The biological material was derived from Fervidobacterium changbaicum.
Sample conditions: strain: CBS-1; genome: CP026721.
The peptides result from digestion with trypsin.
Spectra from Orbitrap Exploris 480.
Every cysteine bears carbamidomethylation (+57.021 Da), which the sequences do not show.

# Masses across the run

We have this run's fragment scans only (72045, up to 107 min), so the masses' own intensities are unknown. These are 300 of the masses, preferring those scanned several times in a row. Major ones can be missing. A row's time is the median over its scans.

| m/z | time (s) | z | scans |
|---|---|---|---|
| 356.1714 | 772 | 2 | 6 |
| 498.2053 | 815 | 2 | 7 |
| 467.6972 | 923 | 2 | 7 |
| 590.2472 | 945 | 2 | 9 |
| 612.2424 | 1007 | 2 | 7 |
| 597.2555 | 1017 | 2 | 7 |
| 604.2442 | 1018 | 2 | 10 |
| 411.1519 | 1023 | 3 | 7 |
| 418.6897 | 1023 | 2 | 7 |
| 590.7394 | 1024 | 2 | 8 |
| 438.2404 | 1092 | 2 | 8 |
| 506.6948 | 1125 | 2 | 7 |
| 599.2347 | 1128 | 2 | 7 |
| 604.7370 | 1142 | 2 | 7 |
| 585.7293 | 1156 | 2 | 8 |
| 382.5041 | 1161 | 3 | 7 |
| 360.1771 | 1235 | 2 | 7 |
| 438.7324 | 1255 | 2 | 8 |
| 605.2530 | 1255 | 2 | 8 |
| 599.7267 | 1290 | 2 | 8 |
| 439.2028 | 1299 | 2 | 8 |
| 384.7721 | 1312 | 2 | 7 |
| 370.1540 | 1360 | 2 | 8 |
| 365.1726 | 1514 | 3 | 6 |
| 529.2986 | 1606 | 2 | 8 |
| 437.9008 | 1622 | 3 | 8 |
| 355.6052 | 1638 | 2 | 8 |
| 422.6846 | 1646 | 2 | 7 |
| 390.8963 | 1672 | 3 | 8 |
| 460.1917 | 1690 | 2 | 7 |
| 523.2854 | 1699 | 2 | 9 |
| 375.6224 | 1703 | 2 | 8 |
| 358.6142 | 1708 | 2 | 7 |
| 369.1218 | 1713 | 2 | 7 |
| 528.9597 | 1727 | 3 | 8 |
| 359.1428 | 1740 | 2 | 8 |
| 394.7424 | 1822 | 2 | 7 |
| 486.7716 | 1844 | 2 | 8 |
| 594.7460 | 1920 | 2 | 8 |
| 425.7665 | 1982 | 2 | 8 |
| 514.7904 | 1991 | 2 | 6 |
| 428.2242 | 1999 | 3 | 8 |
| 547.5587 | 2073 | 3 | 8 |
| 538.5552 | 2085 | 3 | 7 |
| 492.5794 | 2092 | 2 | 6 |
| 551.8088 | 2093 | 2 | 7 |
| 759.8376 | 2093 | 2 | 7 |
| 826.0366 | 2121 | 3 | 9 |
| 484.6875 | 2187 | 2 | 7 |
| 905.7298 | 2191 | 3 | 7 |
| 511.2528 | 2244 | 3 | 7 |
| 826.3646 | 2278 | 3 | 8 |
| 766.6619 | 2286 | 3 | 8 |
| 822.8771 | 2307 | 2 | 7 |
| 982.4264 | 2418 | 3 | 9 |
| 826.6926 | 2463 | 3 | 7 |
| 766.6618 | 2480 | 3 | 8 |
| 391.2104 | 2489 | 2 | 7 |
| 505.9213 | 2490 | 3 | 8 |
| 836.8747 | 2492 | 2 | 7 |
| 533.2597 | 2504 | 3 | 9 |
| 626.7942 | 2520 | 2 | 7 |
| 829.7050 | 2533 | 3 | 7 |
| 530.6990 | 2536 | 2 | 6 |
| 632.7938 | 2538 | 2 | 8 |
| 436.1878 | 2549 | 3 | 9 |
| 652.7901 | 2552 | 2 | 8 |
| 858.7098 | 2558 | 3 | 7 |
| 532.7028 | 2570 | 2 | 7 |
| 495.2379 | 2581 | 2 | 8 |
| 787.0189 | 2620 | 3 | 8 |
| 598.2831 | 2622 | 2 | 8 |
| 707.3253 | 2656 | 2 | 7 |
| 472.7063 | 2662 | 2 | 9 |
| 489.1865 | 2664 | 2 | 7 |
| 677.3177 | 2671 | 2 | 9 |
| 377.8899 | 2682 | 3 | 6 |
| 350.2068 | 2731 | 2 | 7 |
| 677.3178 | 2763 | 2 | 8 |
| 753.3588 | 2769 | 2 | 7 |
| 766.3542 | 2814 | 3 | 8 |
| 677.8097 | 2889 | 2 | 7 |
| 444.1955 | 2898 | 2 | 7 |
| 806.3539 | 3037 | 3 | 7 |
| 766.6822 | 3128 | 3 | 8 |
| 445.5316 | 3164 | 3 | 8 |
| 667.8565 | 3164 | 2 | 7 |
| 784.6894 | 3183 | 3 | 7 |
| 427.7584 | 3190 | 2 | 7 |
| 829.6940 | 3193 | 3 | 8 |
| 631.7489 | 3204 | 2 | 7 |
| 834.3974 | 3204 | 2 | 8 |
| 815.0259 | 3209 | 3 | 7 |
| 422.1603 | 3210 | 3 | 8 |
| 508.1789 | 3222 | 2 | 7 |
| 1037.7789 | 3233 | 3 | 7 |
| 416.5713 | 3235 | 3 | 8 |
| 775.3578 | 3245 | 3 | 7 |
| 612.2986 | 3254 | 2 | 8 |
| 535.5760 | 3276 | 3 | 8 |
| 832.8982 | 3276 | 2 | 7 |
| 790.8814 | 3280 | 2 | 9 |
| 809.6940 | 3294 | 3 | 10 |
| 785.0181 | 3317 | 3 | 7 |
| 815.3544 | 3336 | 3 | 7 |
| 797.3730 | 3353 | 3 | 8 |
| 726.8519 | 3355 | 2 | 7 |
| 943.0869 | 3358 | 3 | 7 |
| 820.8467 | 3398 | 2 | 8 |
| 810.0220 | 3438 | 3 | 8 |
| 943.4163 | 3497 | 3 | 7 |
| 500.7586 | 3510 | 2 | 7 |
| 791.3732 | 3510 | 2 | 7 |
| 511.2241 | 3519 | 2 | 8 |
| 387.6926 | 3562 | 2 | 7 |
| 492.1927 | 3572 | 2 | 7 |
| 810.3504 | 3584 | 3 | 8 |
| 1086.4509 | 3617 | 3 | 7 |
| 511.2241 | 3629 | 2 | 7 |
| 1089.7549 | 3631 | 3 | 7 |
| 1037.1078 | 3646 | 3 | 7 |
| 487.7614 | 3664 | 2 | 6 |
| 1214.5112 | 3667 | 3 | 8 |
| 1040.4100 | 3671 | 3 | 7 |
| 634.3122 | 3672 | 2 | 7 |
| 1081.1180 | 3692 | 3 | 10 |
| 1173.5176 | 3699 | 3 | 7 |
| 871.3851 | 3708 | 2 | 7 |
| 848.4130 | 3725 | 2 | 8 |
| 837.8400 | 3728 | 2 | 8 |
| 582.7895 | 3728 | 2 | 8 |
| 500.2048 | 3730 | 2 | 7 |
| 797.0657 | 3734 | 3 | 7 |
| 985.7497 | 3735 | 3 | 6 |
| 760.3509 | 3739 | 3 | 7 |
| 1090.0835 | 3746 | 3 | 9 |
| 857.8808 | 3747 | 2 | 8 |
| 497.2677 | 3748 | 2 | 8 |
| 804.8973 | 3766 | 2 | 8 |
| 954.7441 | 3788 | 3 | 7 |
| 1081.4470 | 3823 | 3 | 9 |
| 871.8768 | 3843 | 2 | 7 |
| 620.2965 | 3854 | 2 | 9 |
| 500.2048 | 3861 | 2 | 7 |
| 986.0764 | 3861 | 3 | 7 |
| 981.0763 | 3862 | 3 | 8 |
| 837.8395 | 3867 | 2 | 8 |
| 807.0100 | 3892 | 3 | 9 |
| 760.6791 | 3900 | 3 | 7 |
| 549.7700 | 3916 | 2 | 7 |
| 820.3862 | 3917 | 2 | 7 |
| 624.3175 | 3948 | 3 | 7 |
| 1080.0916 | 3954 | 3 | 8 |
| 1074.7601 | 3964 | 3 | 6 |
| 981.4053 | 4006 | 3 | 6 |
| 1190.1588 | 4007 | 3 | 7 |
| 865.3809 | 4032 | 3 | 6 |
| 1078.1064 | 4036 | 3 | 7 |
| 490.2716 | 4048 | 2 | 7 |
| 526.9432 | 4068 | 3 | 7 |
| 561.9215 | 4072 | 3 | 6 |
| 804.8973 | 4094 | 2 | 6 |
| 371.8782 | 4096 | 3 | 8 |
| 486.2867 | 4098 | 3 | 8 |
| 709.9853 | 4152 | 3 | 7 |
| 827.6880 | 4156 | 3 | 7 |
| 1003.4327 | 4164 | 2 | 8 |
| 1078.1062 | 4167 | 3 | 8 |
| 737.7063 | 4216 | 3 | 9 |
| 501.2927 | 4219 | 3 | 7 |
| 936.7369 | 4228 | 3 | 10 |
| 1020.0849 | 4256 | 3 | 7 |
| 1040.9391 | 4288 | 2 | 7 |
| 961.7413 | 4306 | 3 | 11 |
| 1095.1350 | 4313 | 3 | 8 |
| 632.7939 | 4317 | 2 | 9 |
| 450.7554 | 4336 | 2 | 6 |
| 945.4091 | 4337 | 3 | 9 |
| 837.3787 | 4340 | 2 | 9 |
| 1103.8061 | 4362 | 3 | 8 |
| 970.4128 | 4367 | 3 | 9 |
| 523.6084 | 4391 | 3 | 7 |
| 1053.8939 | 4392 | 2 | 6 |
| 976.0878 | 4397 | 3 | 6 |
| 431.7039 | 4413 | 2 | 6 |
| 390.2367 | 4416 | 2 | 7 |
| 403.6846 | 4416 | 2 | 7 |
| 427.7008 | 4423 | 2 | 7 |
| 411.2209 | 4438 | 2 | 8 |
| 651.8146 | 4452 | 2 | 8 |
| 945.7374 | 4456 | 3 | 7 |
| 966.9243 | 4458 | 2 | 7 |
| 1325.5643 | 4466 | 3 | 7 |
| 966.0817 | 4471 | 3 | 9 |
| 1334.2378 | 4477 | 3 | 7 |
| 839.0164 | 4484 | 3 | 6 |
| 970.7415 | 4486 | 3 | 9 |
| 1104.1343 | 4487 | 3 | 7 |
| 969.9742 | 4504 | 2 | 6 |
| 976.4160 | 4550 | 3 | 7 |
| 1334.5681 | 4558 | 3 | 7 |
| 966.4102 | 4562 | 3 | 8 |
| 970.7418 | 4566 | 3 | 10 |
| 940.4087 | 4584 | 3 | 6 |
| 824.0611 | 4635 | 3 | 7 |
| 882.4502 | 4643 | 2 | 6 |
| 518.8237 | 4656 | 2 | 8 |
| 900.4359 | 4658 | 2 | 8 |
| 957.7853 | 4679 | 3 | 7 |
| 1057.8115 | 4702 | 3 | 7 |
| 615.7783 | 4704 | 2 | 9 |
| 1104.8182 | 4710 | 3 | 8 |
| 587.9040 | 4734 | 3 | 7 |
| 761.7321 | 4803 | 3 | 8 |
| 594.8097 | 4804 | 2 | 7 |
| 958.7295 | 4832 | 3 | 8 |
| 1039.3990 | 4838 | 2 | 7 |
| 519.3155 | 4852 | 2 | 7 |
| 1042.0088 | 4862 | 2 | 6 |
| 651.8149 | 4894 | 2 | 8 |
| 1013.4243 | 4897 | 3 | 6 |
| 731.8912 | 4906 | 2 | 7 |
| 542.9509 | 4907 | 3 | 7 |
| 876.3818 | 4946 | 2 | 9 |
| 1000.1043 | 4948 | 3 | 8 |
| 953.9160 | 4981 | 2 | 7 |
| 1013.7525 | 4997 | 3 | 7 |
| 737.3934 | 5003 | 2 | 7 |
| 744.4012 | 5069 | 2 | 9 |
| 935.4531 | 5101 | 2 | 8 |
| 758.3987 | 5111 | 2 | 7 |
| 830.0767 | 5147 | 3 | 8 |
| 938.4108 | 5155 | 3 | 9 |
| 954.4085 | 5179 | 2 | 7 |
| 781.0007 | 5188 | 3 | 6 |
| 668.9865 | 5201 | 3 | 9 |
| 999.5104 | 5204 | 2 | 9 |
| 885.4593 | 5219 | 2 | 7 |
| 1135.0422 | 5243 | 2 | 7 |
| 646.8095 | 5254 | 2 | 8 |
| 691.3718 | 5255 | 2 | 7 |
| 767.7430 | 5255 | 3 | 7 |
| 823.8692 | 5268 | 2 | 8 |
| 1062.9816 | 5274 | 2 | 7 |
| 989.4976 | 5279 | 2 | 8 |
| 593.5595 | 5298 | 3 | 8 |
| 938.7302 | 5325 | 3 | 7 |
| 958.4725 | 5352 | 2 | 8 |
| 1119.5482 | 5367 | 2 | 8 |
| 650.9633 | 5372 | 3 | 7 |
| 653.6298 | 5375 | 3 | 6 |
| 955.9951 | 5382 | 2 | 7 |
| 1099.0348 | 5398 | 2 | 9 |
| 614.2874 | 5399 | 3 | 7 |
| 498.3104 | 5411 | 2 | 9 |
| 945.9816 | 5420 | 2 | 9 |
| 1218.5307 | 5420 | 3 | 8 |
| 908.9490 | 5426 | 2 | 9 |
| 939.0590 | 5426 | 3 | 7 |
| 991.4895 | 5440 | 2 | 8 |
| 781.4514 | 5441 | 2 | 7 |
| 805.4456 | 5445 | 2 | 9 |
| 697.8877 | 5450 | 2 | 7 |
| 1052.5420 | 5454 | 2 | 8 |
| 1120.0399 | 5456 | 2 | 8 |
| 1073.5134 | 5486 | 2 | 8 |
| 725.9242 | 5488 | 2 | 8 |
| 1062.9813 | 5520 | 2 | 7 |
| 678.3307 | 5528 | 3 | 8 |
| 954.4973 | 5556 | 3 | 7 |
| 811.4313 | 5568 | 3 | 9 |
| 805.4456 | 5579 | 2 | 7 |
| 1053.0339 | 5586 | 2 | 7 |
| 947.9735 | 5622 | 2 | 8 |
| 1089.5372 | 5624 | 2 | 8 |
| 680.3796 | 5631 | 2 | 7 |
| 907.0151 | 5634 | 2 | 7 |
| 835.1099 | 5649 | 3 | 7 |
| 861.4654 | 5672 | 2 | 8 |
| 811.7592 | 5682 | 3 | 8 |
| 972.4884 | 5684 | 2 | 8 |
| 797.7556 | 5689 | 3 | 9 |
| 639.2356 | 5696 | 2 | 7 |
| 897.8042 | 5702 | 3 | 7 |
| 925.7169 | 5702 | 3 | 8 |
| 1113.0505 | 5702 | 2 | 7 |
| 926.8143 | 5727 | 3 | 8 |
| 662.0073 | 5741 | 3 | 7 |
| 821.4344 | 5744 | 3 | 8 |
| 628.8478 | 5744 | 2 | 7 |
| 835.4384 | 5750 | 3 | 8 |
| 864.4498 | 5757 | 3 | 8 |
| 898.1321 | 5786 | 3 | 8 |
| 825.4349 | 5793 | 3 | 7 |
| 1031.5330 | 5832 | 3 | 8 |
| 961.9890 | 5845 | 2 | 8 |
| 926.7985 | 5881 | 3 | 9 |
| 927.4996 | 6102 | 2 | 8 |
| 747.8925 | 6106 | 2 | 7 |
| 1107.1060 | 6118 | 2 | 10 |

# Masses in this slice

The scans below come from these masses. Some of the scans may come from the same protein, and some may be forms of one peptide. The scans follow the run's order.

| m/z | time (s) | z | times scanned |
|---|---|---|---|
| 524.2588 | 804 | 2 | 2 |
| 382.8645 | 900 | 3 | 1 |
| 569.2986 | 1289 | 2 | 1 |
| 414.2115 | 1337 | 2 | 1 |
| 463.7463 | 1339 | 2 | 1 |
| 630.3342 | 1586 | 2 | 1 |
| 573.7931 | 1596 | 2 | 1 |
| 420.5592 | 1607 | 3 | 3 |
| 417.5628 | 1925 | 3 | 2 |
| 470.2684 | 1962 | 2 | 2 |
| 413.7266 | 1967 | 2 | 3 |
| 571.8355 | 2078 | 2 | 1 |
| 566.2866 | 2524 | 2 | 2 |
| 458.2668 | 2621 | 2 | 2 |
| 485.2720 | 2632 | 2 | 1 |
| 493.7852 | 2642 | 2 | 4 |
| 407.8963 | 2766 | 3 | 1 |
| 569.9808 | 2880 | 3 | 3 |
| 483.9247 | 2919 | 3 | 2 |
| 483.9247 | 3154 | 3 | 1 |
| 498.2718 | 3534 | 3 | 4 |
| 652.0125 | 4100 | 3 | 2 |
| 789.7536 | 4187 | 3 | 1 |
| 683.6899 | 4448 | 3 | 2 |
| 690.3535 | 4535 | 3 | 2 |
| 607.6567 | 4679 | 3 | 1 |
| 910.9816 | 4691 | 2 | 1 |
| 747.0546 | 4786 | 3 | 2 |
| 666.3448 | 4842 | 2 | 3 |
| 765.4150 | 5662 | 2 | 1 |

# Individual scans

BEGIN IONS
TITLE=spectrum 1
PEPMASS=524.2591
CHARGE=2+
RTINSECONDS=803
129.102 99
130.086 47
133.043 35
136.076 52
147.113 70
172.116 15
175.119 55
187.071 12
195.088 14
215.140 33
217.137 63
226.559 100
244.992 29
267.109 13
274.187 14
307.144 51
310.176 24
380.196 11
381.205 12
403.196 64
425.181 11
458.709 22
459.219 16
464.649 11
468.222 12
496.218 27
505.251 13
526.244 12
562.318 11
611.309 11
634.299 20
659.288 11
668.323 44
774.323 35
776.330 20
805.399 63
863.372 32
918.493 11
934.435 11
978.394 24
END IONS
Ranking:
- IEHGTEAYK (prob. 99%)
Protein: Amidohydrolase (CBS1_09760, A0ABX5QU55)
Peak labels: y1-H2O = 129.102 | y1-NH3 = 130.086 | imm. Y = 136.076 | y1 = 147.113 | a2 = 215.140 | y2 = 310.176 | b3 = 380.196 | y7^2 = 403.196 | int EHGT = 425.181 | y8-H2O^2 = 458.709 | y5 = 611.309 | y6 = 668.323 | y7 = 805.399 | y8 = 934.435

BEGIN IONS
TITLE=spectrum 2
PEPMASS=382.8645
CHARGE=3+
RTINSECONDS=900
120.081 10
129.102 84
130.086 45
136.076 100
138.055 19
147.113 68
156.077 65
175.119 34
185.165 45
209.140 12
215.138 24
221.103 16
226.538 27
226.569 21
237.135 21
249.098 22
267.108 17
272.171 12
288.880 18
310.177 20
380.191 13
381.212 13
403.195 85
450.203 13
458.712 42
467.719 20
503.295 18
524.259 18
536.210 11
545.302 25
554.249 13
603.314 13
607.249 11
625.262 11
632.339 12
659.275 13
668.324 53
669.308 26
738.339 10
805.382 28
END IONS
Against scan 1, the neutral mass is about 99.07 Da heavier. The peaks in common include that scan's y1, y2, y6, y7 and y7^2.
Ranking:
- VIEHGTEAYK (prob. 99%)
Protein: Amidohydrolase (CBS1_09760, A0ABX5QU55)
Peak labels: y1-H2O = 129.102 | y1-NH3 = 130.086 | imm. Y = 136.076 | y1 = 147.113 | a2 = 185.165 | int EH-H2O = 249.098 | int EH = 267.108 | y2 = 310.177 | int IEH = 380.191 | y3 = 381.212 | y7^2 = 403.195 | y8-H2O^2 = 458.712 | y8^2 = 467.719 | y9^2 = 524.259 | y6 = 668.324 | y7 = 805.382

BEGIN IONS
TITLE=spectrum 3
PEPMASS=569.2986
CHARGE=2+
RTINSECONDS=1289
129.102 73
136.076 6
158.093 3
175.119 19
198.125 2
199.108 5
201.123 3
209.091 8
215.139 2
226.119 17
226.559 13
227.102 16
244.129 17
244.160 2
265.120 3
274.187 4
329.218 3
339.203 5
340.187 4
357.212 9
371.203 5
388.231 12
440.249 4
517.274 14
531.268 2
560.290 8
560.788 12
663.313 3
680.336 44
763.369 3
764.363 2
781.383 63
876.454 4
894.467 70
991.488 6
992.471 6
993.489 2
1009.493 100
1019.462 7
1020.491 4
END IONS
Ranking:
- KDLTYENVR (prob. 99%)
Protein: Amidohydrolase (CBS1_09760, A0ABX5QU55)
Peak labels: imm. Y = 136.076 | y1-NH3 = 158.093 | y1 = 175.119 | int LT = 215.139 | b2-H2O = 226.119 | b2-NH3 = 227.102 | b2 = 244.129 | int TY = 265.120 | y2 = 274.187 | a3 = 329.218 | b3-H2O = 339.203 | b3-NH3 = 340.187 | b3 = 357.212 | y3-NH3 = 371.203 | y3 = 388.231 | b4-H2O = 440.249 | y4 = 517.274 | p-H2O^2 = 560.290 | p-NH3^2 = 560.788 | y5-NH3 = 663.313 | y5 = 680.336 | y6-H2O = 763.369 | y6-NH3 = 764.363 | y6 = 781.383 | y7-H2O = 876.454 | y7 = 894.467 | y8-H2O = 991.488 | y8-NH3 = 992.471 | y8 = 1009.493

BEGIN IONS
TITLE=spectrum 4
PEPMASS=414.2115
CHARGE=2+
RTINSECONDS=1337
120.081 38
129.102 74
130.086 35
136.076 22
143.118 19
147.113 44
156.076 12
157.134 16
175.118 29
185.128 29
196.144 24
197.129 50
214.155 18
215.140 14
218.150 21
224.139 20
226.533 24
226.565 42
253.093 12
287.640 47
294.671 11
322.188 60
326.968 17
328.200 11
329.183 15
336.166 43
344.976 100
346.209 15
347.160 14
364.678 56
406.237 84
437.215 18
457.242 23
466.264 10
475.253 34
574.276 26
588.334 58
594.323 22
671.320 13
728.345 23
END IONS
Ranking:
- VGPHDFR (prob. 99%)
Protein: Amidohydrolase (CBS1_09760, A0ABX5QU55)
Peak labels: imm. F = 120.081 | a2 = 129.102 | y1 = 175.118 | y4^2 = 287.640 | y2 = 322.188 | y5^2 = 336.166 | y6^2 = 364.678 | y3 = 437.215 | y4 = 574.276 | y5 = 671.320 | y6 = 728.345

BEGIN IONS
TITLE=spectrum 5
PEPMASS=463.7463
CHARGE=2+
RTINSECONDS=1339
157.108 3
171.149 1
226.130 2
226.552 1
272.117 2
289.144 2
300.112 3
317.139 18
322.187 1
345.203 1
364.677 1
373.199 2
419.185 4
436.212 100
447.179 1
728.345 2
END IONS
Ranking:
- VVGPHDFR (prob. 40%)
Protein: Amidohydrolase (CBS1_09760, A0ABX5QU55), if the peptide is right
Peak labels: y1-H2O = 157.108 | a2 = 171.149 | y2 = 322.187 | y6^2 = 364.677 | y6 = 728.345

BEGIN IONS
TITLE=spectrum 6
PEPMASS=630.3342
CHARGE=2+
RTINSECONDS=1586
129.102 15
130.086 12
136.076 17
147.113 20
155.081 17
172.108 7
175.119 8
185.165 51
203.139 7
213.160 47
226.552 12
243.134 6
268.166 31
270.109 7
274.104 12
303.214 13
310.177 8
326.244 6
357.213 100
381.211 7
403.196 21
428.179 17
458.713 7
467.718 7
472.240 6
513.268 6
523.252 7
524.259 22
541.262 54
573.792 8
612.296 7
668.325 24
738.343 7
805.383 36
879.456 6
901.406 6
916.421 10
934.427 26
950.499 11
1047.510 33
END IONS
Compared with scan 2, this peptide measures about 113.08 Da heavier. Recurring here: scan 2's y1, y2, y3, y6, y7, y7^2, y8^2 and y9^2.
Ranking:
- LVIEHGTEAYK (prob. 99%)
Protein: Amidohydrolase (CBS1_09760, A0ABX5QU55)
Peak labels: y1-H2O = 129.102 | y1-NH3 = 130.086 | imm. Y = 136.076 | y1 = 147.113 | a2 = 185.165 | b2 = 213.160 | int IE = 243.134 | y2 = 310.177 | b3 = 326.244 | y3 = 381.211 | y7^2 = 403.196 | y8-H2O^2 = 458.713 | y8^2 = 467.718 | y9^2 = 524.259 | y10^2 = 573.792 | y6 = 668.325 | y7 = 805.383 | b8 = 879.456 | y8-H2O = 916.421 | y8 = 934.427 | b9 = 950.499 | y9 = 1047.510

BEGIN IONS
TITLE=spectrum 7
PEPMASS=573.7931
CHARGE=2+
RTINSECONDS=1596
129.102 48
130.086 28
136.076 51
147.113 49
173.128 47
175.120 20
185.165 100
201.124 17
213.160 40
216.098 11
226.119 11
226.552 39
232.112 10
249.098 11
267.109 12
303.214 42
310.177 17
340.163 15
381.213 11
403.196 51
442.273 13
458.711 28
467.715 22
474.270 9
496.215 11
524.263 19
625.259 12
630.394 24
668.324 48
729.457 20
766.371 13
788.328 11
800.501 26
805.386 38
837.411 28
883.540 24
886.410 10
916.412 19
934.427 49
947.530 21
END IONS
Same neutral mass as scan 2, in a different charge state, but 12 min later. Recurring here: that scan's y1, y2, y3, y6, y7, y7^2, y8^2 and y9^2.
Ranking:
- VIEHGTEAYK (prob. 99%)
Protein: Amidohydrolase (CBS1_09760, A0ABX5QU55)
Peak labels: y1-H2O = 129.102 | y1-NH3 = 130.086 | imm. Y = 136.076 | y1 = 147.113 | a2 = 185.165 | b2 = 213.160 | int EH-H2O = 249.098 | int EH = 267.109 | y2 = 310.177 | y3 = 381.213 | y7^2 = 403.196 | y8-H2O^2 = 458.711 | y8^2 = 467.715 | y9^2 = 524.263 | y6 = 668.324 | b7 = 766.371 | y7 = 805.386 | b8 = 837.411 | y8-H2O = 916.412 | y8 = 934.427

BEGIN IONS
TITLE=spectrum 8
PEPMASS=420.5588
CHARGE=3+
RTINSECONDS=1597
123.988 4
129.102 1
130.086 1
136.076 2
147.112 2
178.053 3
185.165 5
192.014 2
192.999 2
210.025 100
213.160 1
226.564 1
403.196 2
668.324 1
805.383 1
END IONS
Same neutral mass as scan 6, at another charge and at about the same time. The peaks in common include scan 6's b2, y1, y6, y7 and y7^2.
Ranking:
- LVIEHGTEAYK (prob. 90%)
Protein: Amidohydrolase (CBS1_09760, A0ABX5QU55)
Peak labels: y1-H2O = 129.102 | y1-NH3 = 130.086 | imm. Y = 136.076 | y1 = 147.112 | a2 = 185.165 | b2 = 213.160 | y7^2 = 403.196 | y6 = 668.324 | y7 = 805.383

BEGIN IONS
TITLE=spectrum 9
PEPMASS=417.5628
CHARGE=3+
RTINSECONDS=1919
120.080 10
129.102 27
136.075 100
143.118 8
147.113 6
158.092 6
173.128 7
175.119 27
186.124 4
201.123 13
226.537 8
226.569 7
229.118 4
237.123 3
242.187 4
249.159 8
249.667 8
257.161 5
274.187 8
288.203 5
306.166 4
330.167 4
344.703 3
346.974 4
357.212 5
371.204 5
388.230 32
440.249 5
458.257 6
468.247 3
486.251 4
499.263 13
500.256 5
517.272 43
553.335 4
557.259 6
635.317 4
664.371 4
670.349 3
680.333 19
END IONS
Compared with scan 3, the neutral mass is about 113.08 Da heavier. Recurring here: scan 3's y1, y2, y3, y4 and y5. Moved by the same mass: scan 3's b2 to 357.212 (b3 here).
Ranking:
- LKDLTYENVR (prob. 98%)
Protein: Amidohydrolase (CBS1_09760, A0ABX5QU55)
Peak labels: imm. Y = 136.075 | y1-NH3 = 158.092 | y1 = 175.119 | int DL-CO = 201.123 | int DL = 229.118 | b2 = 242.187 | y2-NH3 = 257.161 | y2 = 274.187 | int DLT = 330.167 | b3 = 357.212 | y3-NH3 = 371.204 | y3 = 388.230 | int KDLT = 458.257 | y4-H2O = 499.263 | y4 = 517.272 | b5-H2O = 553.335 | y5 = 680.333

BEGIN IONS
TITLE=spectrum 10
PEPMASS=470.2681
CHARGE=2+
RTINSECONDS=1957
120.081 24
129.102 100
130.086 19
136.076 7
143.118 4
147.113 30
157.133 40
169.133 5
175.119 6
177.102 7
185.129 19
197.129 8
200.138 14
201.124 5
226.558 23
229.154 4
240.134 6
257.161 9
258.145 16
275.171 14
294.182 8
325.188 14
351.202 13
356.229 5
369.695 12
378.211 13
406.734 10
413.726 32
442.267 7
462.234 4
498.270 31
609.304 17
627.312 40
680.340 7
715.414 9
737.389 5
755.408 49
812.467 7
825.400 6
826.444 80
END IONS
Ranking:
- IAKEFGFK (prob. 99%)
Protein: Amidohydrolase (CBS1_09760, A0ABX5QU55)
Peak labels: imm. F = 120.081 | y1-H2O = 129.102 | y1-NH3 = 130.086 | y1 = 147.113 | a2 = 157.133 | b2 = 185.129 | int AK = 200.138 | int KE-H2O = 240.134 | int KE = 258.145 | y2 = 294.182 | y3 = 351.202 | y6-NH3^2 = 369.695 | y6^2 = 378.211 | y7^2 = 413.726 | b4 = 442.267 | int KEFG = 462.234 | y4 = 498.270 | y5-H2O = 609.304 | y5 = 627.312 | y6 = 755.408 | y7 = 826.444

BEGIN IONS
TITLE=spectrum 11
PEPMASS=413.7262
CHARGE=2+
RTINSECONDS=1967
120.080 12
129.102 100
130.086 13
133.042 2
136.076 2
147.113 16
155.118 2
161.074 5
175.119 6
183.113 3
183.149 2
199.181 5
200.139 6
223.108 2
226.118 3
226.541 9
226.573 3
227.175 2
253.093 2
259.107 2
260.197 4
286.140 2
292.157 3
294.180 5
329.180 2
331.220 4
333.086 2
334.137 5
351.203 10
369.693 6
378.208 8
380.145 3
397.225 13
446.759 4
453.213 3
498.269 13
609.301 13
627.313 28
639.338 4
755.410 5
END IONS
Against scan 10, this peptide measures about 113.08 Da lighter. The peaks in common include that scan's y1, y2, y3, y4, y5, y6 and y6^2. Moved by the same mass: that scan's b4 to 329.180 (b3 here).
Ranking:
- AKEFGFK (prob. 99%)
Protein: Amidohydrolase (CBS1_09760, A0ABX5QU55)
Peak labels: imm. F = 120.080 | y1-H2O = 129.102 | y1-NH3 = 130.086 | y1 = 147.113 | b2-NH3 = 183.113 | b2 = 200.139 | y2 = 294.180 | b3 = 329.180 | int EFG = 334.137 | y3 = 351.203 | y6-NH3^2 = 369.693 | y6^2 = 378.208 | y4 = 498.269 | y5-H2O = 609.301 | y5 = 627.313 | y6 = 755.410

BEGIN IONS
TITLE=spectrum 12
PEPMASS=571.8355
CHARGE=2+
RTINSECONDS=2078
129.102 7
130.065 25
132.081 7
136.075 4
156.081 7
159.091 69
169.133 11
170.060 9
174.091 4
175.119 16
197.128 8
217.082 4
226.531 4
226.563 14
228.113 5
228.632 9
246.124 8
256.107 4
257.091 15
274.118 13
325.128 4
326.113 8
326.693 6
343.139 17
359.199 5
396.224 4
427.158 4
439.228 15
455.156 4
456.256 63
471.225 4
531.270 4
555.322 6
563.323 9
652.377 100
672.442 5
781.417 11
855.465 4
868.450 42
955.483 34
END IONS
Ranking:
- RAQDIVTAIR (prob. 40%)
Protein: Amidohydrolase (CBS1_09760, A0ABX5QU55), if the peptide is right
Peak labels: y1 = 175.119 | b4 = 471.225 | p-NH3^2 = 563.323 | y6 = 672.442 | b8 = 855.465

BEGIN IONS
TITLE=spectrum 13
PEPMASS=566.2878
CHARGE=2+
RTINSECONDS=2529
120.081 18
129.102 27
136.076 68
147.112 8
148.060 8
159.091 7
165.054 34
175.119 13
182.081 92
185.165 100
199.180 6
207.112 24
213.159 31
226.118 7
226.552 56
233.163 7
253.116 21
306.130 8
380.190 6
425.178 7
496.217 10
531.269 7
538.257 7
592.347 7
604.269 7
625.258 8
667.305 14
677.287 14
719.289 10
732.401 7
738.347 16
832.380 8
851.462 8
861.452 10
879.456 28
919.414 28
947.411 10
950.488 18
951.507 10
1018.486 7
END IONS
Compared with scan 6, this peptide measures about 128.09 Da lighter. Shared peaks include that scan's b2, b8 and b9. Shifted by that mass: that scan's y2 to 182.081 (y1 here), y3 to 253.116 (y2 here), y7 to 677.287 (y6 here), y9 to 919.414 (y8 here).
Ranking:
- LVIEHGTEAY (prob. 99%)
Protein: Amidohydrolase (CBS1_09760, A0ABX5QU55)
Peak labels: imm. Y = 136.076 | y1 = 182.081 | a2 = 185.165 | b2 = 213.159 | y2 = 253.116 | int IEH = 380.190 | int EHGT = 425.178 | b5 = 592.347 | y6 = 677.287 | b7-H2O = 732.401 | a8 = 851.462 | b8-H2O = 861.452 | b8 = 879.456 | y8 = 919.414 | b9 = 950.488 | y9 = 1018.486

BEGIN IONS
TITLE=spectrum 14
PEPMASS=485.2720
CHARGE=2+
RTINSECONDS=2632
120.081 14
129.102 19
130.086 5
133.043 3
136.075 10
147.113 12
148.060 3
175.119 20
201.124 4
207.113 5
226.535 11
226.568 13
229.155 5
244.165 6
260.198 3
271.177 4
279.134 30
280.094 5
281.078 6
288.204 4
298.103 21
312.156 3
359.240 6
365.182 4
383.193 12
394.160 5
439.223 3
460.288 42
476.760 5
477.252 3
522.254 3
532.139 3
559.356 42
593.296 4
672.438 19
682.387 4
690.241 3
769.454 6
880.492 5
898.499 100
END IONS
Ranking:
- AQ[Ammonia-loss]DIVTAIR (prob. 75%)
Protein: Amidohydrolase (CBS1_09760, A0ABX5QU55), if the peptide is right
Peak labels: y1 = 175.119 | int VT = 201.124 | y2-NH3 = 271.177 | b3-H2O = 280.094 | b3-NH3 = 281.078 | y2 = 288.204 | b3 = 298.103 | y3 = 359.240 | b4-NH3 = 394.160 | y4 = 460.288 | p-NH3^2 = 476.760 | y5 = 559.356 | b6-H2O = 593.296 | y6 = 672.438 | y7-H2O = 769.454 | y8-H2O = 880.492 | y8 = 898.499

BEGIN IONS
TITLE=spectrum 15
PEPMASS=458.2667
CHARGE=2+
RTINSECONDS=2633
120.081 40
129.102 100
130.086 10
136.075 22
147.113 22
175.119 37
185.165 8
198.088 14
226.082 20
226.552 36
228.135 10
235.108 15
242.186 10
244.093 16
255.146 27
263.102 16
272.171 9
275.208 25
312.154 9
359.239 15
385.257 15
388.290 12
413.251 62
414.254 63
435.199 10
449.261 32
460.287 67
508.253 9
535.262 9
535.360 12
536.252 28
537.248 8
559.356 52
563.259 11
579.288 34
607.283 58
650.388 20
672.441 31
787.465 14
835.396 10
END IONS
Ranking:
- QDIVTAIR (prob. 99%)
Protein: Amidohydrolase (CBS1_09760, A0ABX5QU55)
Peak labels: y1 = 175.119 | b2-H2O = 226.082 | b2 = 244.093 | y3 = 359.239 | p-H2O^2 = 449.261 | y4 = 460.287 | y5 = 559.356 | y6 = 672.441 | y7 = 787.465

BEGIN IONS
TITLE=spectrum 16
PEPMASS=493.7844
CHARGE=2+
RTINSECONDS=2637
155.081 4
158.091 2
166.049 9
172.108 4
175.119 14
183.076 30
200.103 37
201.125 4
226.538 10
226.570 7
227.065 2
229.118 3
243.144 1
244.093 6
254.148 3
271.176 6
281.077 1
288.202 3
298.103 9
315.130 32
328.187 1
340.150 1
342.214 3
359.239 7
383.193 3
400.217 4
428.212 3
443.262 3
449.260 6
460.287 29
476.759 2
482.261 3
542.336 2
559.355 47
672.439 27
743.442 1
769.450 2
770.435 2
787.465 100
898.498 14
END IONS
Relative to scan 15, the neutral mass is about 71.04 Da heavier. Recurring here: scan 15's y1, y3, y4, y5, y6 and y7. Moved by the same mass: scan 15's b2 to 315.130 (b3 here).
Ranking:
- AQDIVTAIR (prob. 99%)
Protein: Amidohydrolase (CBS1_09760, A0ABX5QU55)
Peak labels: y1-NH3 = 158.091 | a2 = 172.108 | y1 = 175.119 | b2-NH3 = 183.076 | b2 = 200.103 | int VT = 201.125 | int DI = 229.118 | int QD = 244.093 | y2-NH3 = 271.176 | y2 = 288.202 | b3-NH3 = 298.103 | b3 = 315.130 | int DIV = 328.187 | y3-NH3 = 342.214 | y3 = 359.239 | a4 = 400.217 | b4 = 428.212 | y4-NH3 = 443.262 | y8-H2O^2 = 449.260 | y4 = 460.287 | y5 = 559.355 | y6 = 672.439 | y7-H2O = 769.450 | y7-NH3 = 770.435 | y7 = 787.465 | y8-NH3 = 898.498

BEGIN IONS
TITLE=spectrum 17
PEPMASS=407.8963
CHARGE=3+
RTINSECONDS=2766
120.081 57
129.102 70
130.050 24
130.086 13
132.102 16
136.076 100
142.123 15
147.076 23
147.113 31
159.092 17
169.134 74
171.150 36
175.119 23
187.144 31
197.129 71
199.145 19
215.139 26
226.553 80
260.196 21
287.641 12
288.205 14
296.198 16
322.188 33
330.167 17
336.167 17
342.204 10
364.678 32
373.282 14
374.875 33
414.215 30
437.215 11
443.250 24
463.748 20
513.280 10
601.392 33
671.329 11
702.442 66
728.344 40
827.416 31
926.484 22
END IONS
Against scan 4, this peptide measures about 394.26 Da heavier. Recurring here: that scan's y1, y2, y3, y4^2, y5, y5^2, y6 and y6^2.
Ranking:
- VPVVVGPHDFR (prob. 99%)
Protein: Amidohydrolase (CBS1_09760, A0ABX5QU55)
Peak labels: imm. F = 120.081 | a2 = 169.134 | int VV-CO = 171.150 | y1 = 175.119 | b2 = 197.129 | int VV = 199.145 | y4^2 = 287.641 | b3 = 296.198 | y2 = 322.188 | y5^2 = 336.167 | y6^2 = 364.678 | y10^3 = 374.875 | y7^2 = 414.215 | y3 = 437.215 | y8^2 = 463.748 | y9^2 = 513.280 | y5 = 671.329 | y6 = 728.344 | y7 = 827.416 | y8 = 926.484

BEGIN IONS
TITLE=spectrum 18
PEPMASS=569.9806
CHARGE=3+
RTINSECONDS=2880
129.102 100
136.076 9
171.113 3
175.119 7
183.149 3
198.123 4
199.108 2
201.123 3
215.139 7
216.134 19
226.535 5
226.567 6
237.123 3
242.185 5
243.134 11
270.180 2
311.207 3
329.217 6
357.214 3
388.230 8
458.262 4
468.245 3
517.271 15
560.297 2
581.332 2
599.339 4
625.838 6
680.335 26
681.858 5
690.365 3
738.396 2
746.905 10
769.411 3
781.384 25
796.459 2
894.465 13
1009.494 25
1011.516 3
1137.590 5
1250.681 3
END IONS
Compared with scan 9, the neutral mass is about 457.25 Da heavier. The peaks in common include scan 9's y1, y3, y4 and y5.
Ranking:
- SKIELKDLTYENVR (prob. 99%)
Protein: Amidohydrolase (CBS1_09760, A0ABX5QU55)
Peak labels: imm. Y = 136.076 | y1 = 175.119 | b2-H2O = 198.123 | b2-NH3 = 199.108 | int LT = 215.139 | b2 = 216.134 | int KI = 242.185 | int IE = 243.134 | b3-H2O = 311.207 | b3 = 329.217 | int LKD = 357.214 | y3 = 388.230 | b4 = 458.262 | y4 = 517.271 | y9-H2O^2 = 560.297 | y10^2 = 625.838 | y5 = 680.335 | y11-NH3^2 = 681.858 | y11^2 = 690.365 | y12-NH3^2 = 738.396 | y12^2 = 746.905 | y6 = 781.384 | b7-H2O = 796.459 | y7 = 894.465 | y8 = 1009.494 | y9 = 1137.590 | y10 = 1250.681

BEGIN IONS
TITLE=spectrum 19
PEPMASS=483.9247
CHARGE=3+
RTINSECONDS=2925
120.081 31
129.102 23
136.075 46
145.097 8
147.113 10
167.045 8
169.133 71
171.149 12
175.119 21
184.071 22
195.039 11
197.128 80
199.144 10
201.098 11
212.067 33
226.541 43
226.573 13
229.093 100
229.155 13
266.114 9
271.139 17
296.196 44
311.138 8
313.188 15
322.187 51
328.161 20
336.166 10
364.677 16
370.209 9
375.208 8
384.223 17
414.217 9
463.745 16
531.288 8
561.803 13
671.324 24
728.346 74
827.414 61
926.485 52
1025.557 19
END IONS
Relative to scan 17, this peptide measures about 228.09 Da heavier. Shared peaks include scan 17's y2, y5, y5^2, y6, y6^2, y7, y8 and y8^2.
Ranking:
- NNVPVVVGPHDFR (prob. 99%)
Protein: Amidohydrolase (CBS1_09760, A0ABX5QU55)
Peak labels: imm. F = 120.081 | int VP-CO = 169.133 | int VV-CO = 171.149 | y1 = 175.119 | int VP = 197.128 | int VV = 199.144 | a2 = 201.098 | b2-NH3 = 212.067 | b2 = 229.093 | int VPV = 296.196 | b3-NH3 = 311.138 | y2 = 322.187 | b3 = 328.161 | y5^2 = 336.166 | y6^2 = 364.677 | y8^2 = 463.745 | y10^2 = 561.803 | y5 = 671.324 | y6 = 728.346 | y7 = 827.414 | y8 = 926.485 | y9 = 1025.557

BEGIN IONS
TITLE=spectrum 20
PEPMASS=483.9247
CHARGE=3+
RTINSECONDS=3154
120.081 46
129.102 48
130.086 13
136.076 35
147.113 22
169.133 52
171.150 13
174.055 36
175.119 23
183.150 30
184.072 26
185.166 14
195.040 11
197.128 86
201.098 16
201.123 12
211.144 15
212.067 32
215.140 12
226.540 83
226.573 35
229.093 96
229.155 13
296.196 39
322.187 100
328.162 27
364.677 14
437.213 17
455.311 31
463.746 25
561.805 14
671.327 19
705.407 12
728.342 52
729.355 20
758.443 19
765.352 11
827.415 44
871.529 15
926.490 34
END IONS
Same precursor as scan 19, but 4 min later. Recurring here: that scan's y2, y5, y6, y6^2, y7, y8, y8^2 and y10^2.
Ranking:
- NNVPVVVGPHDFR (prob. 99%)
Protein: Amidohydrolase (CBS1_09760, A0ABX5QU55)
Peak labels: imm. F = 120.081 | int VP-CO = 169.133 | y1 = 175.119 | int VP = 197.128 | a2 = 201.098 | b2-NH3 = 212.067 | b2 = 229.093 | int VPV = 296.196 | y2 = 322.187 | b3 = 328.162 | y6^2 = 364.677 | y3 = 437.213 | y8^2 = 463.746 | y10^2 = 561.805 | y5 = 671.327 | y6 = 728.342 | y7 = 827.415 | y8 = 926.490

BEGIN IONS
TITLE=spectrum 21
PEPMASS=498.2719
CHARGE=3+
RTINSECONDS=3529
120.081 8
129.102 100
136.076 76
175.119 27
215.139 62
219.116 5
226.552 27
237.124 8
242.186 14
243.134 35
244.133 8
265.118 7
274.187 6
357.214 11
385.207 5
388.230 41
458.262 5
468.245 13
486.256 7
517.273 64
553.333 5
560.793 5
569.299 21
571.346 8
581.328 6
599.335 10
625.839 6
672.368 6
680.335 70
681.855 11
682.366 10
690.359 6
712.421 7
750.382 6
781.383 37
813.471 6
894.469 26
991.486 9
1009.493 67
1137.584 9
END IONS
Against scan 18, the neutral mass is about 215.13 Da lighter. Recurring here: scan 18's y4, y5, y6, y7, y8, y9, y10^2 and y11^2. Shifted by that mass: scan 18's b4 to 243.134 (b2 here).
Ranking:
- IELKDLTYENVR (prob. 99%)
Protein: Amidohydrolase (CBS1_09760, A0ABX5QU55)
Peak labels: imm. Y = 136.076 | y1 = 175.119 | a2 = 215.139 | int TY-CO = 237.124 | int LK = 242.186 | b2 = 243.134 | int TY = 265.118 | y2 = 274.187 | int LKD = 357.214 | y3 = 388.230 | int KDLT = 458.262 | int ELKD = 486.256 | y4 = 517.273 | y9^2 = 569.299 | a5 = 571.346 | b5-H2O = 581.328 | b5 = 599.335 | y10^2 = 625.839 | y5 = 680.335 | y11-NH3^2 = 681.855 | y11^2 = 690.359 | b6 = 712.421 | y6 = 781.383 | b7 = 813.471 | y7 = 894.469 | y8-H2O = 991.486 | y8 = 1009.493 | y9 = 1137.584

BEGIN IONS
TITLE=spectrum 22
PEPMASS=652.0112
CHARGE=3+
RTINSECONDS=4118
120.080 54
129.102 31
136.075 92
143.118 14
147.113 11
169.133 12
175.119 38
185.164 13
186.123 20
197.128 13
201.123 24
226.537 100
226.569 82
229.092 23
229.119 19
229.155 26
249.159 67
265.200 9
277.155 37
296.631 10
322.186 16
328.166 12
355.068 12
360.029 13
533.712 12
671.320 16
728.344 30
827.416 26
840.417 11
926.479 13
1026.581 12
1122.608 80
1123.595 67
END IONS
Relative to scan 19, this peptide measures about 504.26 Da heavier. Recurring here: that scan's y1, y2, y5, y6, y7 and y8.
Ranking:
- YLVENNVPVVVGPHDFR (prob. 99%)
Protein: Amidohydrolase (CBS1_09760, A0ABX5QU55)
Peak labels: imm. F = 120.080 | imm. Y = 136.075 | int VP-CO = 169.133 | y1 = 175.119 | int VP = 197.128 | int VE-CO = 201.123 | int NN = 229.092 | int VE = 229.119 | a2 = 249.159 | b2 = 277.155 | y2 = 322.186 | y5 = 671.320 | y6 = 728.344 | y7 = 827.416 | y8 = 926.479 | y10 = 1122.608

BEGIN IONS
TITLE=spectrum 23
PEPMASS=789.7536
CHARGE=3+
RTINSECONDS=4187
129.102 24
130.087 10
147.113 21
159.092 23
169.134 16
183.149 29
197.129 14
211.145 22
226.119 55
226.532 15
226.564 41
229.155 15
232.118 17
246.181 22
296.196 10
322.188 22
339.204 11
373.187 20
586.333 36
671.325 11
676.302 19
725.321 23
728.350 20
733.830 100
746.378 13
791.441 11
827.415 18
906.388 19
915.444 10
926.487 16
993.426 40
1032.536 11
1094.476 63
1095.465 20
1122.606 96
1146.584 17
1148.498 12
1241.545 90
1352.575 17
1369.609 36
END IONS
Compared with scan 22, the neutral mass is about 413.23 Da heavier. Recurring here: that scan's y2, y5, y6, y7, y8 and y10.
Ranking:
- KVADYLVENNVPVVVGPHDFR (prob. 90%)
Protein: Amidohydrolase (CBS1_09760, A0ABX5QU55)
Peak labels: b2-NH3 = 211.145 | int VPV = 296.196 | y2 = 322.188 | y5 = 671.325 | y6 = 728.350 | y7 = 827.415 | y8 = 926.487 | b9 = 1032.536 | y10 = 1122.606 | b10 = 1146.584

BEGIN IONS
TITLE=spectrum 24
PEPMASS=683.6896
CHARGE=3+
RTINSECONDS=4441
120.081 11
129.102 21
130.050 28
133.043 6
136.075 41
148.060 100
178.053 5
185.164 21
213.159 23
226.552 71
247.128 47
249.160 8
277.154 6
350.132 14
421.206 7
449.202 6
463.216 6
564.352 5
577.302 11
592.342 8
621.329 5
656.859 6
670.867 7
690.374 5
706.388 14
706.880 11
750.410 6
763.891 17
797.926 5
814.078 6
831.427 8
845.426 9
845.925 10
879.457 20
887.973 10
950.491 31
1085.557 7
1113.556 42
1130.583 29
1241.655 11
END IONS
Against scan 6, this peptide measures about 789.39 Da heavier. Recurring here: that scan's b2, b8 and b9.
Ranking:
- LVIEHGTEAYKVADYLVE (prob. 99%)
Protein: Amidohydrolase (CBS1_09760, A0ABX5QU55)
Peak labels: y1-H2O = 130.050 | imm. Y = 136.075 | y1 = 148.060 | a2 = 185.164 | b2 = 213.159 | y2 = 247.128 | int YL-CO = 249.160 | int YL = 277.154 | int ADY = 350.132 | int VADY = 449.202 | int ADYL = 463.216 | a5 = 564.352 | b5 = 592.342 | b11^2 = 621.329 | b12^2 = 670.867 | b13^2 = 706.388 | b7 = 750.410 | b14^2 = 763.891 | b15^2 = 845.426 | b15^2 iso1 = 845.925 | b8 = 879.457 | b9 = 950.491 | a10 = 1085.557 | b10 = 1113.556 | b11 = 1241.655

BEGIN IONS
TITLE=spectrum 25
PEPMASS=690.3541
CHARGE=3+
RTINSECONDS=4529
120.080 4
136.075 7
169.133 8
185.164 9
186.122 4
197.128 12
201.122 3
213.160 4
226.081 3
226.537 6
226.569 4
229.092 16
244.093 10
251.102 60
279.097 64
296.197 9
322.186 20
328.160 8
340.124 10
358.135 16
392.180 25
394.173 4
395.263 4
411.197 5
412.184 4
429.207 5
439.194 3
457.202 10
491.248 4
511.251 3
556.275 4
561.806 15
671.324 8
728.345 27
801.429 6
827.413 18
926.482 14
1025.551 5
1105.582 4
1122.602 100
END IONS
Compared with scan 22, this peptide measures about 115.03 Da heavier. The peaks in common include scan 22's y2, y5, y6, y7, y8 and y10. Moved by the same mass: that scan's b2 to 392.180 (b3 here).
Ranking:
- DYLVENNVPVVVGPHDFR (prob. 99%)
Protein: Amidohydrolase (CBS1_09760, A0ABX5QU55)
Peak labels: imm. F = 120.080 | imm. Y = 136.075 | int VP-CO = 169.133 | int LV-CO = 185.164 | int VP = 197.128 | int LV = 213.160 | int EN-H2O = 226.081 | int NN = 229.092 | int EN = 244.093 | a2 = 251.102 | b2 = 279.097 | int VPV = 296.197 | y2 = 322.186 | int NNV = 328.160 | int ENN-H2O = 340.124 | int ENN = 358.135 | b3 = 392.180 | int VPVV = 395.263 | int VENN = 457.202 | b4 = 491.248 | y10^2 = 561.806 | y5 = 671.324 | y6 = 728.345 | y7 = 827.413 | y8 = 926.482 | y9 = 1025.551 | y10-NH3 = 1105.582 | y10 = 1122.602

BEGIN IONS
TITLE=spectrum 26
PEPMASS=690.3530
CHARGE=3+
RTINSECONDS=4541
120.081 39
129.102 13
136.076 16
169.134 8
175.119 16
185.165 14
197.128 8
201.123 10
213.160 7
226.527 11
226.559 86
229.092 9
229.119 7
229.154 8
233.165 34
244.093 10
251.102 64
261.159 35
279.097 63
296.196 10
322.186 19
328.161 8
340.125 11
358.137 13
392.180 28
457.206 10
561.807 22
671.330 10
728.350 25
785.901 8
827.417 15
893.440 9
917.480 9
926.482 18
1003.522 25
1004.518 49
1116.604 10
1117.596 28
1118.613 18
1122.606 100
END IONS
The same precursor as scan 25 and at about the same time. The peaks in common include that scan's b3, y2, y5, y6, y7, y8, y10 and y10^2.
Ranking:
- DYLVENNVPVVVGPHDFR (prob. 99%)
Protein: Amidohydrolase (CBS1_09760, A0ABX5QU55)
Peak labels: imm. F = 120.081 | imm. Y = 136.076 | int VP-CO = 169.134 | y1 = 175.119 | int LV-CO = 185.165 | int VP = 197.128 | int VE-CO = 201.123 | int LV = 213.160 | int NN = 229.092 | int VE = 229.119 | int EN = 244.093 | a2 = 251.102 | b2 = 279.097 | int VPV = 296.196 | y2 = 322.186 | int NNV = 328.161 | int ENN-H2O = 340.125 | int ENN = 358.137 | b3 = 392.180 | int VENN = 457.206 | y10^2 = 561.807 | y5 = 671.330 | y6 = 728.350 | y7 = 827.417 | y8 = 926.482 | y10 = 1122.606

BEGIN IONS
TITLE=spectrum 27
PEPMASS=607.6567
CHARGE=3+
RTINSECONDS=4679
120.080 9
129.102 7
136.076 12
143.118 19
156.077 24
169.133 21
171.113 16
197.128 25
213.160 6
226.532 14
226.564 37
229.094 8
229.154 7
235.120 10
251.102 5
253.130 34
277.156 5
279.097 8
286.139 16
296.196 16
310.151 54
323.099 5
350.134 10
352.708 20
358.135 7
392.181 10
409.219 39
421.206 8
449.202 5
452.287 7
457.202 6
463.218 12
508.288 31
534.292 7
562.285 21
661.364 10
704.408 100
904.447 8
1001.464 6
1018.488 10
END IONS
Ranking:
- VADYLVENNVPVVVGPH (prob. 99%)
Protein: Amidohydrolase (CBS1_09760, A0ABX5QU55)
Peak labels: imm. Y = 136.076 | a2 = 143.118 | y1 = 156.077 | int VP-CO = 169.133 | b2 = 171.113 | int VP = 197.128 | int LV = 213.160 | int NN = 229.094 | y2-H2O = 235.120 | int DY-CO = 251.102 | y2 = 253.130 | int YL = 277.156 | int DY = 279.097 | b3 = 286.139 | int VPV = 296.196 | y3 = 310.151 | int ADY = 350.134 | y7^2 = 352.708 | int ENN = 358.135 | int DYL = 392.181 | y4 = 409.219 | a4 = 421.206 | b4 = 449.202 | int PVVVG = 452.287 | int VENN = 457.202 | int ADYL = 463.218 | y5 = 508.288 | a5 = 534.292 | b5 = 562.285 | y7 = 704.408 | b8 = 904.447 | b9-NH3 = 1001.464 | b9 = 1018.488

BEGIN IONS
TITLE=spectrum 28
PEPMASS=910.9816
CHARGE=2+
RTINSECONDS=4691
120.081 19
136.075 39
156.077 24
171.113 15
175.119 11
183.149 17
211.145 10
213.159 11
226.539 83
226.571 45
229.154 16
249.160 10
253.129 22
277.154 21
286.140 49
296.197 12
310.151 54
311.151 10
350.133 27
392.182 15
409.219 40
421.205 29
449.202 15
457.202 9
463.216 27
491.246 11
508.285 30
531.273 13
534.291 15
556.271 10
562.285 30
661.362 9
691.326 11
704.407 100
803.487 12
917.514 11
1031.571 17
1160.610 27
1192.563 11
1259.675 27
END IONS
The same neutral mass as scan 27, at another charge and at about the same time. Recurring here: that scan's b4, b5, y1, y2, y3, y4, y5 and y7.
Ranking:
- VADYLVENNVPVVVGPH (prob. 99%)
Protein: Amidohydrolase (CBS1_09760, A0ABX5QU55)
Peak labels: imm. Y = 136.075 | y1 = 156.077 | b2 = 171.113 | int LV = 213.159 | int YL-CO = 249.160 | y2 = 253.129 | int YL = 277.154 | b3 = 286.140 | int VPV = 296.197 | y3 = 310.151 | int ADY = 350.133 | int DYL = 392.182 | y4 = 409.219 | a4 = 421.205 | b4 = 449.202 | int VENN = 457.202 | int ADYL = 463.216 | y5 = 508.285 | a5 = 534.291 | b5 = 562.285 | b6 = 661.362 | y7 = 704.407 | y8 = 803.487 | y9 = 917.514 | y10 = 1031.571 | y11 = 1160.610 | y12 = 1259.675

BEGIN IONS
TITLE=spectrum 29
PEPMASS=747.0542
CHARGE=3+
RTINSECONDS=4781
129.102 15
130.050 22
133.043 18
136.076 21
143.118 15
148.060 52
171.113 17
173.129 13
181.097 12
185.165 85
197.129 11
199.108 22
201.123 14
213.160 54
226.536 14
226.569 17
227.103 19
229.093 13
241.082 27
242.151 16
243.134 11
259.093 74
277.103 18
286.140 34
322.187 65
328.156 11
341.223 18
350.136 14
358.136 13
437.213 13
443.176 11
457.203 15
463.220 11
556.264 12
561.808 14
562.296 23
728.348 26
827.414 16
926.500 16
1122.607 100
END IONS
Compared with scan 23, this peptide measures about 128.10 Da lighter. Recurring here: scan 23's y2, y6, y7 and y10.
Ranking:
- VADYLVENNVPVVVGPHDFR (prob. 90%)
Protein: Amidohydrolase (CBS1_09760, A0ABX5QU55)
Peak labels: imm. Y = 136.076 | a2 = 143.118 | b2 = 171.113 | b3 = 286.140 | y2 = 322.187 | int ADY = 350.136 | int ENN = 358.136 | y3 = 437.213 | int VENN = 457.203 | int ADYL = 463.220 | y4-H2O = 556.264 | y10^2 = 561.808 | y6 = 728.348 | y7 = 827.414 | y10 = 1122.607

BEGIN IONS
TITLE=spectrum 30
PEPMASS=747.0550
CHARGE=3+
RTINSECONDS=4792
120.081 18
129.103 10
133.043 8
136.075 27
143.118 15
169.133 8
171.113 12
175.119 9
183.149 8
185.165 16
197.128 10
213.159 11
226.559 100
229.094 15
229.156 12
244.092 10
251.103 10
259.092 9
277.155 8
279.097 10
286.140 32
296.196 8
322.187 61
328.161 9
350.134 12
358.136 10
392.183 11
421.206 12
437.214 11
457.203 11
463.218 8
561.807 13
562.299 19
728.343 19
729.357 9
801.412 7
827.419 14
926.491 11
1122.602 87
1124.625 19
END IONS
Same precursor as scan 29 and at about the same time. Shared peaks include scan 29's b2, b3, y2, y3, y6, y7, y10 and y10^2.
Ranking:
- VADYLVENNVPVVVGPHDFR (prob. 90%)
Protein: Amidohydrolase (CBS1_09760, A0ABX5QU55)
Peak labels: imm. F = 120.081 | imm. Y = 136.075 | a2 = 143.118 | int VP-CO = 169.133 | b2 = 171.113 | y1 = 175.119 | int LV-CO = 185.165 | int VP = 197.128 | int LV = 213.159 | int NN = 229.094 | int EN = 244.092 | int DY-CO = 251.103 | int YL = 277.155 | int DY = 279.097 | b3 = 286.140 | int VPV = 296.196 | y2 = 322.187 | int NNV = 328.161 | int ADY = 350.134 | int ENN = 358.136 | int DYL = 392.183 | y3 = 437.214 | int VENN = 457.203 | int ADYL = 463.218 | y10^2 = 561.807 | y6 = 728.343 | y7 = 827.419 | y8 = 926.491 | y10 = 1122.602

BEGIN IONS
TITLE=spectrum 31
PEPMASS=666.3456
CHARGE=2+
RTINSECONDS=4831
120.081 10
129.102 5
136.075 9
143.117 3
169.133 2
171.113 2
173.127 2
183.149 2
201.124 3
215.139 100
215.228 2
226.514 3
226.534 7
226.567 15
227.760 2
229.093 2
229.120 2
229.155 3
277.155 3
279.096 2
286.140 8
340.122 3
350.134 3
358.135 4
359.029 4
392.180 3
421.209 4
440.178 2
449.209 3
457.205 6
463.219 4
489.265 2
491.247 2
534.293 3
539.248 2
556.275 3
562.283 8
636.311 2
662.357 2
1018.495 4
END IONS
Against scan 27, the neutral mass is about 489.27 Da lighter. Recurring here: that scan's b2, b3, b4, b5 and b9. Shifted by that mass: that scan's y7 to 215.139 (y2 here).
Ranking:
- VADYLVENNVPV (prob. 99%)
Protein: Amidohydrolase (CBS1_09760, A0ABX5QU55)
Peak labels: imm. Y = 136.075 | a2 = 143.117 | b2 = 171.113 | int VE-CO = 201.124 | y2 = 215.139 | int NN = 229.093 | int VE = 229.120 | int YL = 277.155 | int DY = 279.096 | b3 = 286.140 | int ADY = 350.134 | int ENN = 358.135 | int DYL = 392.180 | a4 = 421.209 | b4 = 449.209 | int VENN = 457.205 | int ADYL = 463.219 | int DYLV = 491.247 | a5 = 534.293 | b5 = 562.283 | b9 = 1018.495

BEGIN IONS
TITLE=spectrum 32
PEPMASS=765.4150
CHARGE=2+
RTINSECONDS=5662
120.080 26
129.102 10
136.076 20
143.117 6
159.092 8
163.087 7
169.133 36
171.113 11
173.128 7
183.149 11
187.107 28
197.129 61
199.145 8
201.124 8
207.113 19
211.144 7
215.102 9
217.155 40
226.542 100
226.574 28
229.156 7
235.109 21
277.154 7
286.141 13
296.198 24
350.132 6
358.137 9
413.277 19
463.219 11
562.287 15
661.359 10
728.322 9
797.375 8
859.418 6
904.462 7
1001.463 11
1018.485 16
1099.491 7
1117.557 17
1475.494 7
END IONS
Compared with scan 31, the neutral mass is about 198.14 Da heavier. Recurring here: that scan's b2, b3, b5 and b9. Shifted by that mass: scan 31's y2 to 413.277 (y4 here).
Ranking:
- VADYLVENNVPVVV (prob. 99%)
Protein: Amidohydrolase (CBS1_09760, A0ABX5QU55)
Peak labels: imm. Y = 136.076 | a2 = 143.117 | b2 = 171.113 | y2-H2O = 199.145 | y2 = 217.155 | b3 = 286.141 | int VPV = 296.198 | int ADY = 350.132 | int ENN = 358.137 | y4 = 413.277 | int ADYL = 463.219 | b5 = 562.287 | b6 = 661.359 | b9-NH3 = 1001.463 | b9 = 1018.485 | b10 = 1117.557

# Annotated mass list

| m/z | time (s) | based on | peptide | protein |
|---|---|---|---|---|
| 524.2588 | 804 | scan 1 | IEHGTEAYK | Amidohydrolase (A0ABX5QU55) |
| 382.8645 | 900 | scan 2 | VIEHGTEAYK | Amidohydrolase (A0ABX5QU55) |
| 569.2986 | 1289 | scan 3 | KDLTYENVR | Amidohydrolase (A0ABX5QU55) |
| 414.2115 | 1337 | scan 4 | VGPHDFR | Amidohydrolase (A0ABX5QU55) |
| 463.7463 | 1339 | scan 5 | VVGPHDFR (only a guess) | Amidohydrolase (A0ABX5QU55), if the peptide is right |
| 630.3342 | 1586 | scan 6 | LVIEHGTEAYK | Amidohydrolase (A0ABX5QU55) |
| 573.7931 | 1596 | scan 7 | VIEHGTEAYK | Amidohydrolase (A0ABX5QU55) |
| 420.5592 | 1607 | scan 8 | LVIEHGTEAYK | Amidohydrolase (A0ABX5QU55) |
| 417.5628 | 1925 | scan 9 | LKDLTYENVR | Amidohydrolase (A0ABX5QU55) |
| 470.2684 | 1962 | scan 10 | IAKEFGFK | Amidohydrolase (A0ABX5QU55) |
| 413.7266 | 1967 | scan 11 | AKEFGFK | Amidohydrolase (A0ABX5QU55) |
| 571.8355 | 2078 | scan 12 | RAQDIVTAIR (only a guess) | Amidohydrolase (A0ABX5QU55), if the peptide is right |
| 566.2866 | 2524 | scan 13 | LVIEHGTEAY | Amidohydrolase (A0ABX5QU55) |
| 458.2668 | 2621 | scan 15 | QDIVTAIR | Amidohydrolase (A0ABX5QU55) |
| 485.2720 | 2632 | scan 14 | AQ[Ammonia-loss]DIVTAIR (uncertain) | Amidohydrolase (A0ABX5QU55), if the peptide is right |
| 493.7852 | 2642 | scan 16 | AQDIVTAIR | Amidohydrolase (A0ABX5QU55) |
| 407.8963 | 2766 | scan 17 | VPVVVGPHDFR | Amidohydrolase (A0ABX5QU55) |
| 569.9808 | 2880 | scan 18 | SKIELKDLTYENVR | Amidohydrolase (A0ABX5QU55) |
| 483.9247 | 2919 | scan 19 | NNVPVVVGPHDFR | Amidohydrolase (A0ABX5QU55) |
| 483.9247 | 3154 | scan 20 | NNVPVVVGPHDFR | Amidohydrolase (A0ABX5QU55) |
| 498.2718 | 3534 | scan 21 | IELKDLTYENVR | Amidohydrolase (A0ABX5QU55) |
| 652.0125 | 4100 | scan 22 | YLVENNVPVVVGPHDFR | Amidohydrolase (A0ABX5QU55) |
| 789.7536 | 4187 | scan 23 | KVADYLVENNVPVVVGPHDFR | Amidohydrolase (A0ABX5QU55) |
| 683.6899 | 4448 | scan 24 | LVIEHGTEAYKVADYLVE | Amidohydrolase (A0ABX5QU55) |
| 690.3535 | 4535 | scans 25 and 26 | DYLVENNVPVVVGPHDFR | Amidohydrolase (A0ABX5QU55) |
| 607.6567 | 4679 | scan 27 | VADYLVENNVPVVVGPH | Amidohydrolase (A0ABX5QU55) |
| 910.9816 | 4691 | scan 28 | VADYLVENNVPVVVGPH | Amidohydrolase (A0ABX5QU55) |
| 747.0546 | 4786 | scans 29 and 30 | VADYLVENNVPVVVGPHDFR | Amidohydrolase (A0ABX5QU55) |
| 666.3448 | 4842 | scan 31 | VADYLVENNVPV | Amidohydrolase (A0ABX5QU55) |
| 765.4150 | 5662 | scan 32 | VADYLVENNVPVVV | Amidohydrolase (A0ABX5QU55) |

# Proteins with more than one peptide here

- Scans 1, 2, 3, 4, 6, 7, 8, 9, 10, 11, 13, 15, 16, 17, 18, 19, 20, 21, 22, 23, 24, 25, 26, 27, 28, 29, 30, 31 and 32: 23 peptides of Amidohydrolase (CBS1_09760, A0ABX5QU55). These scans cover residues 227-288 of its 395 residues. Scans 5, 12 and 14 may belong here too.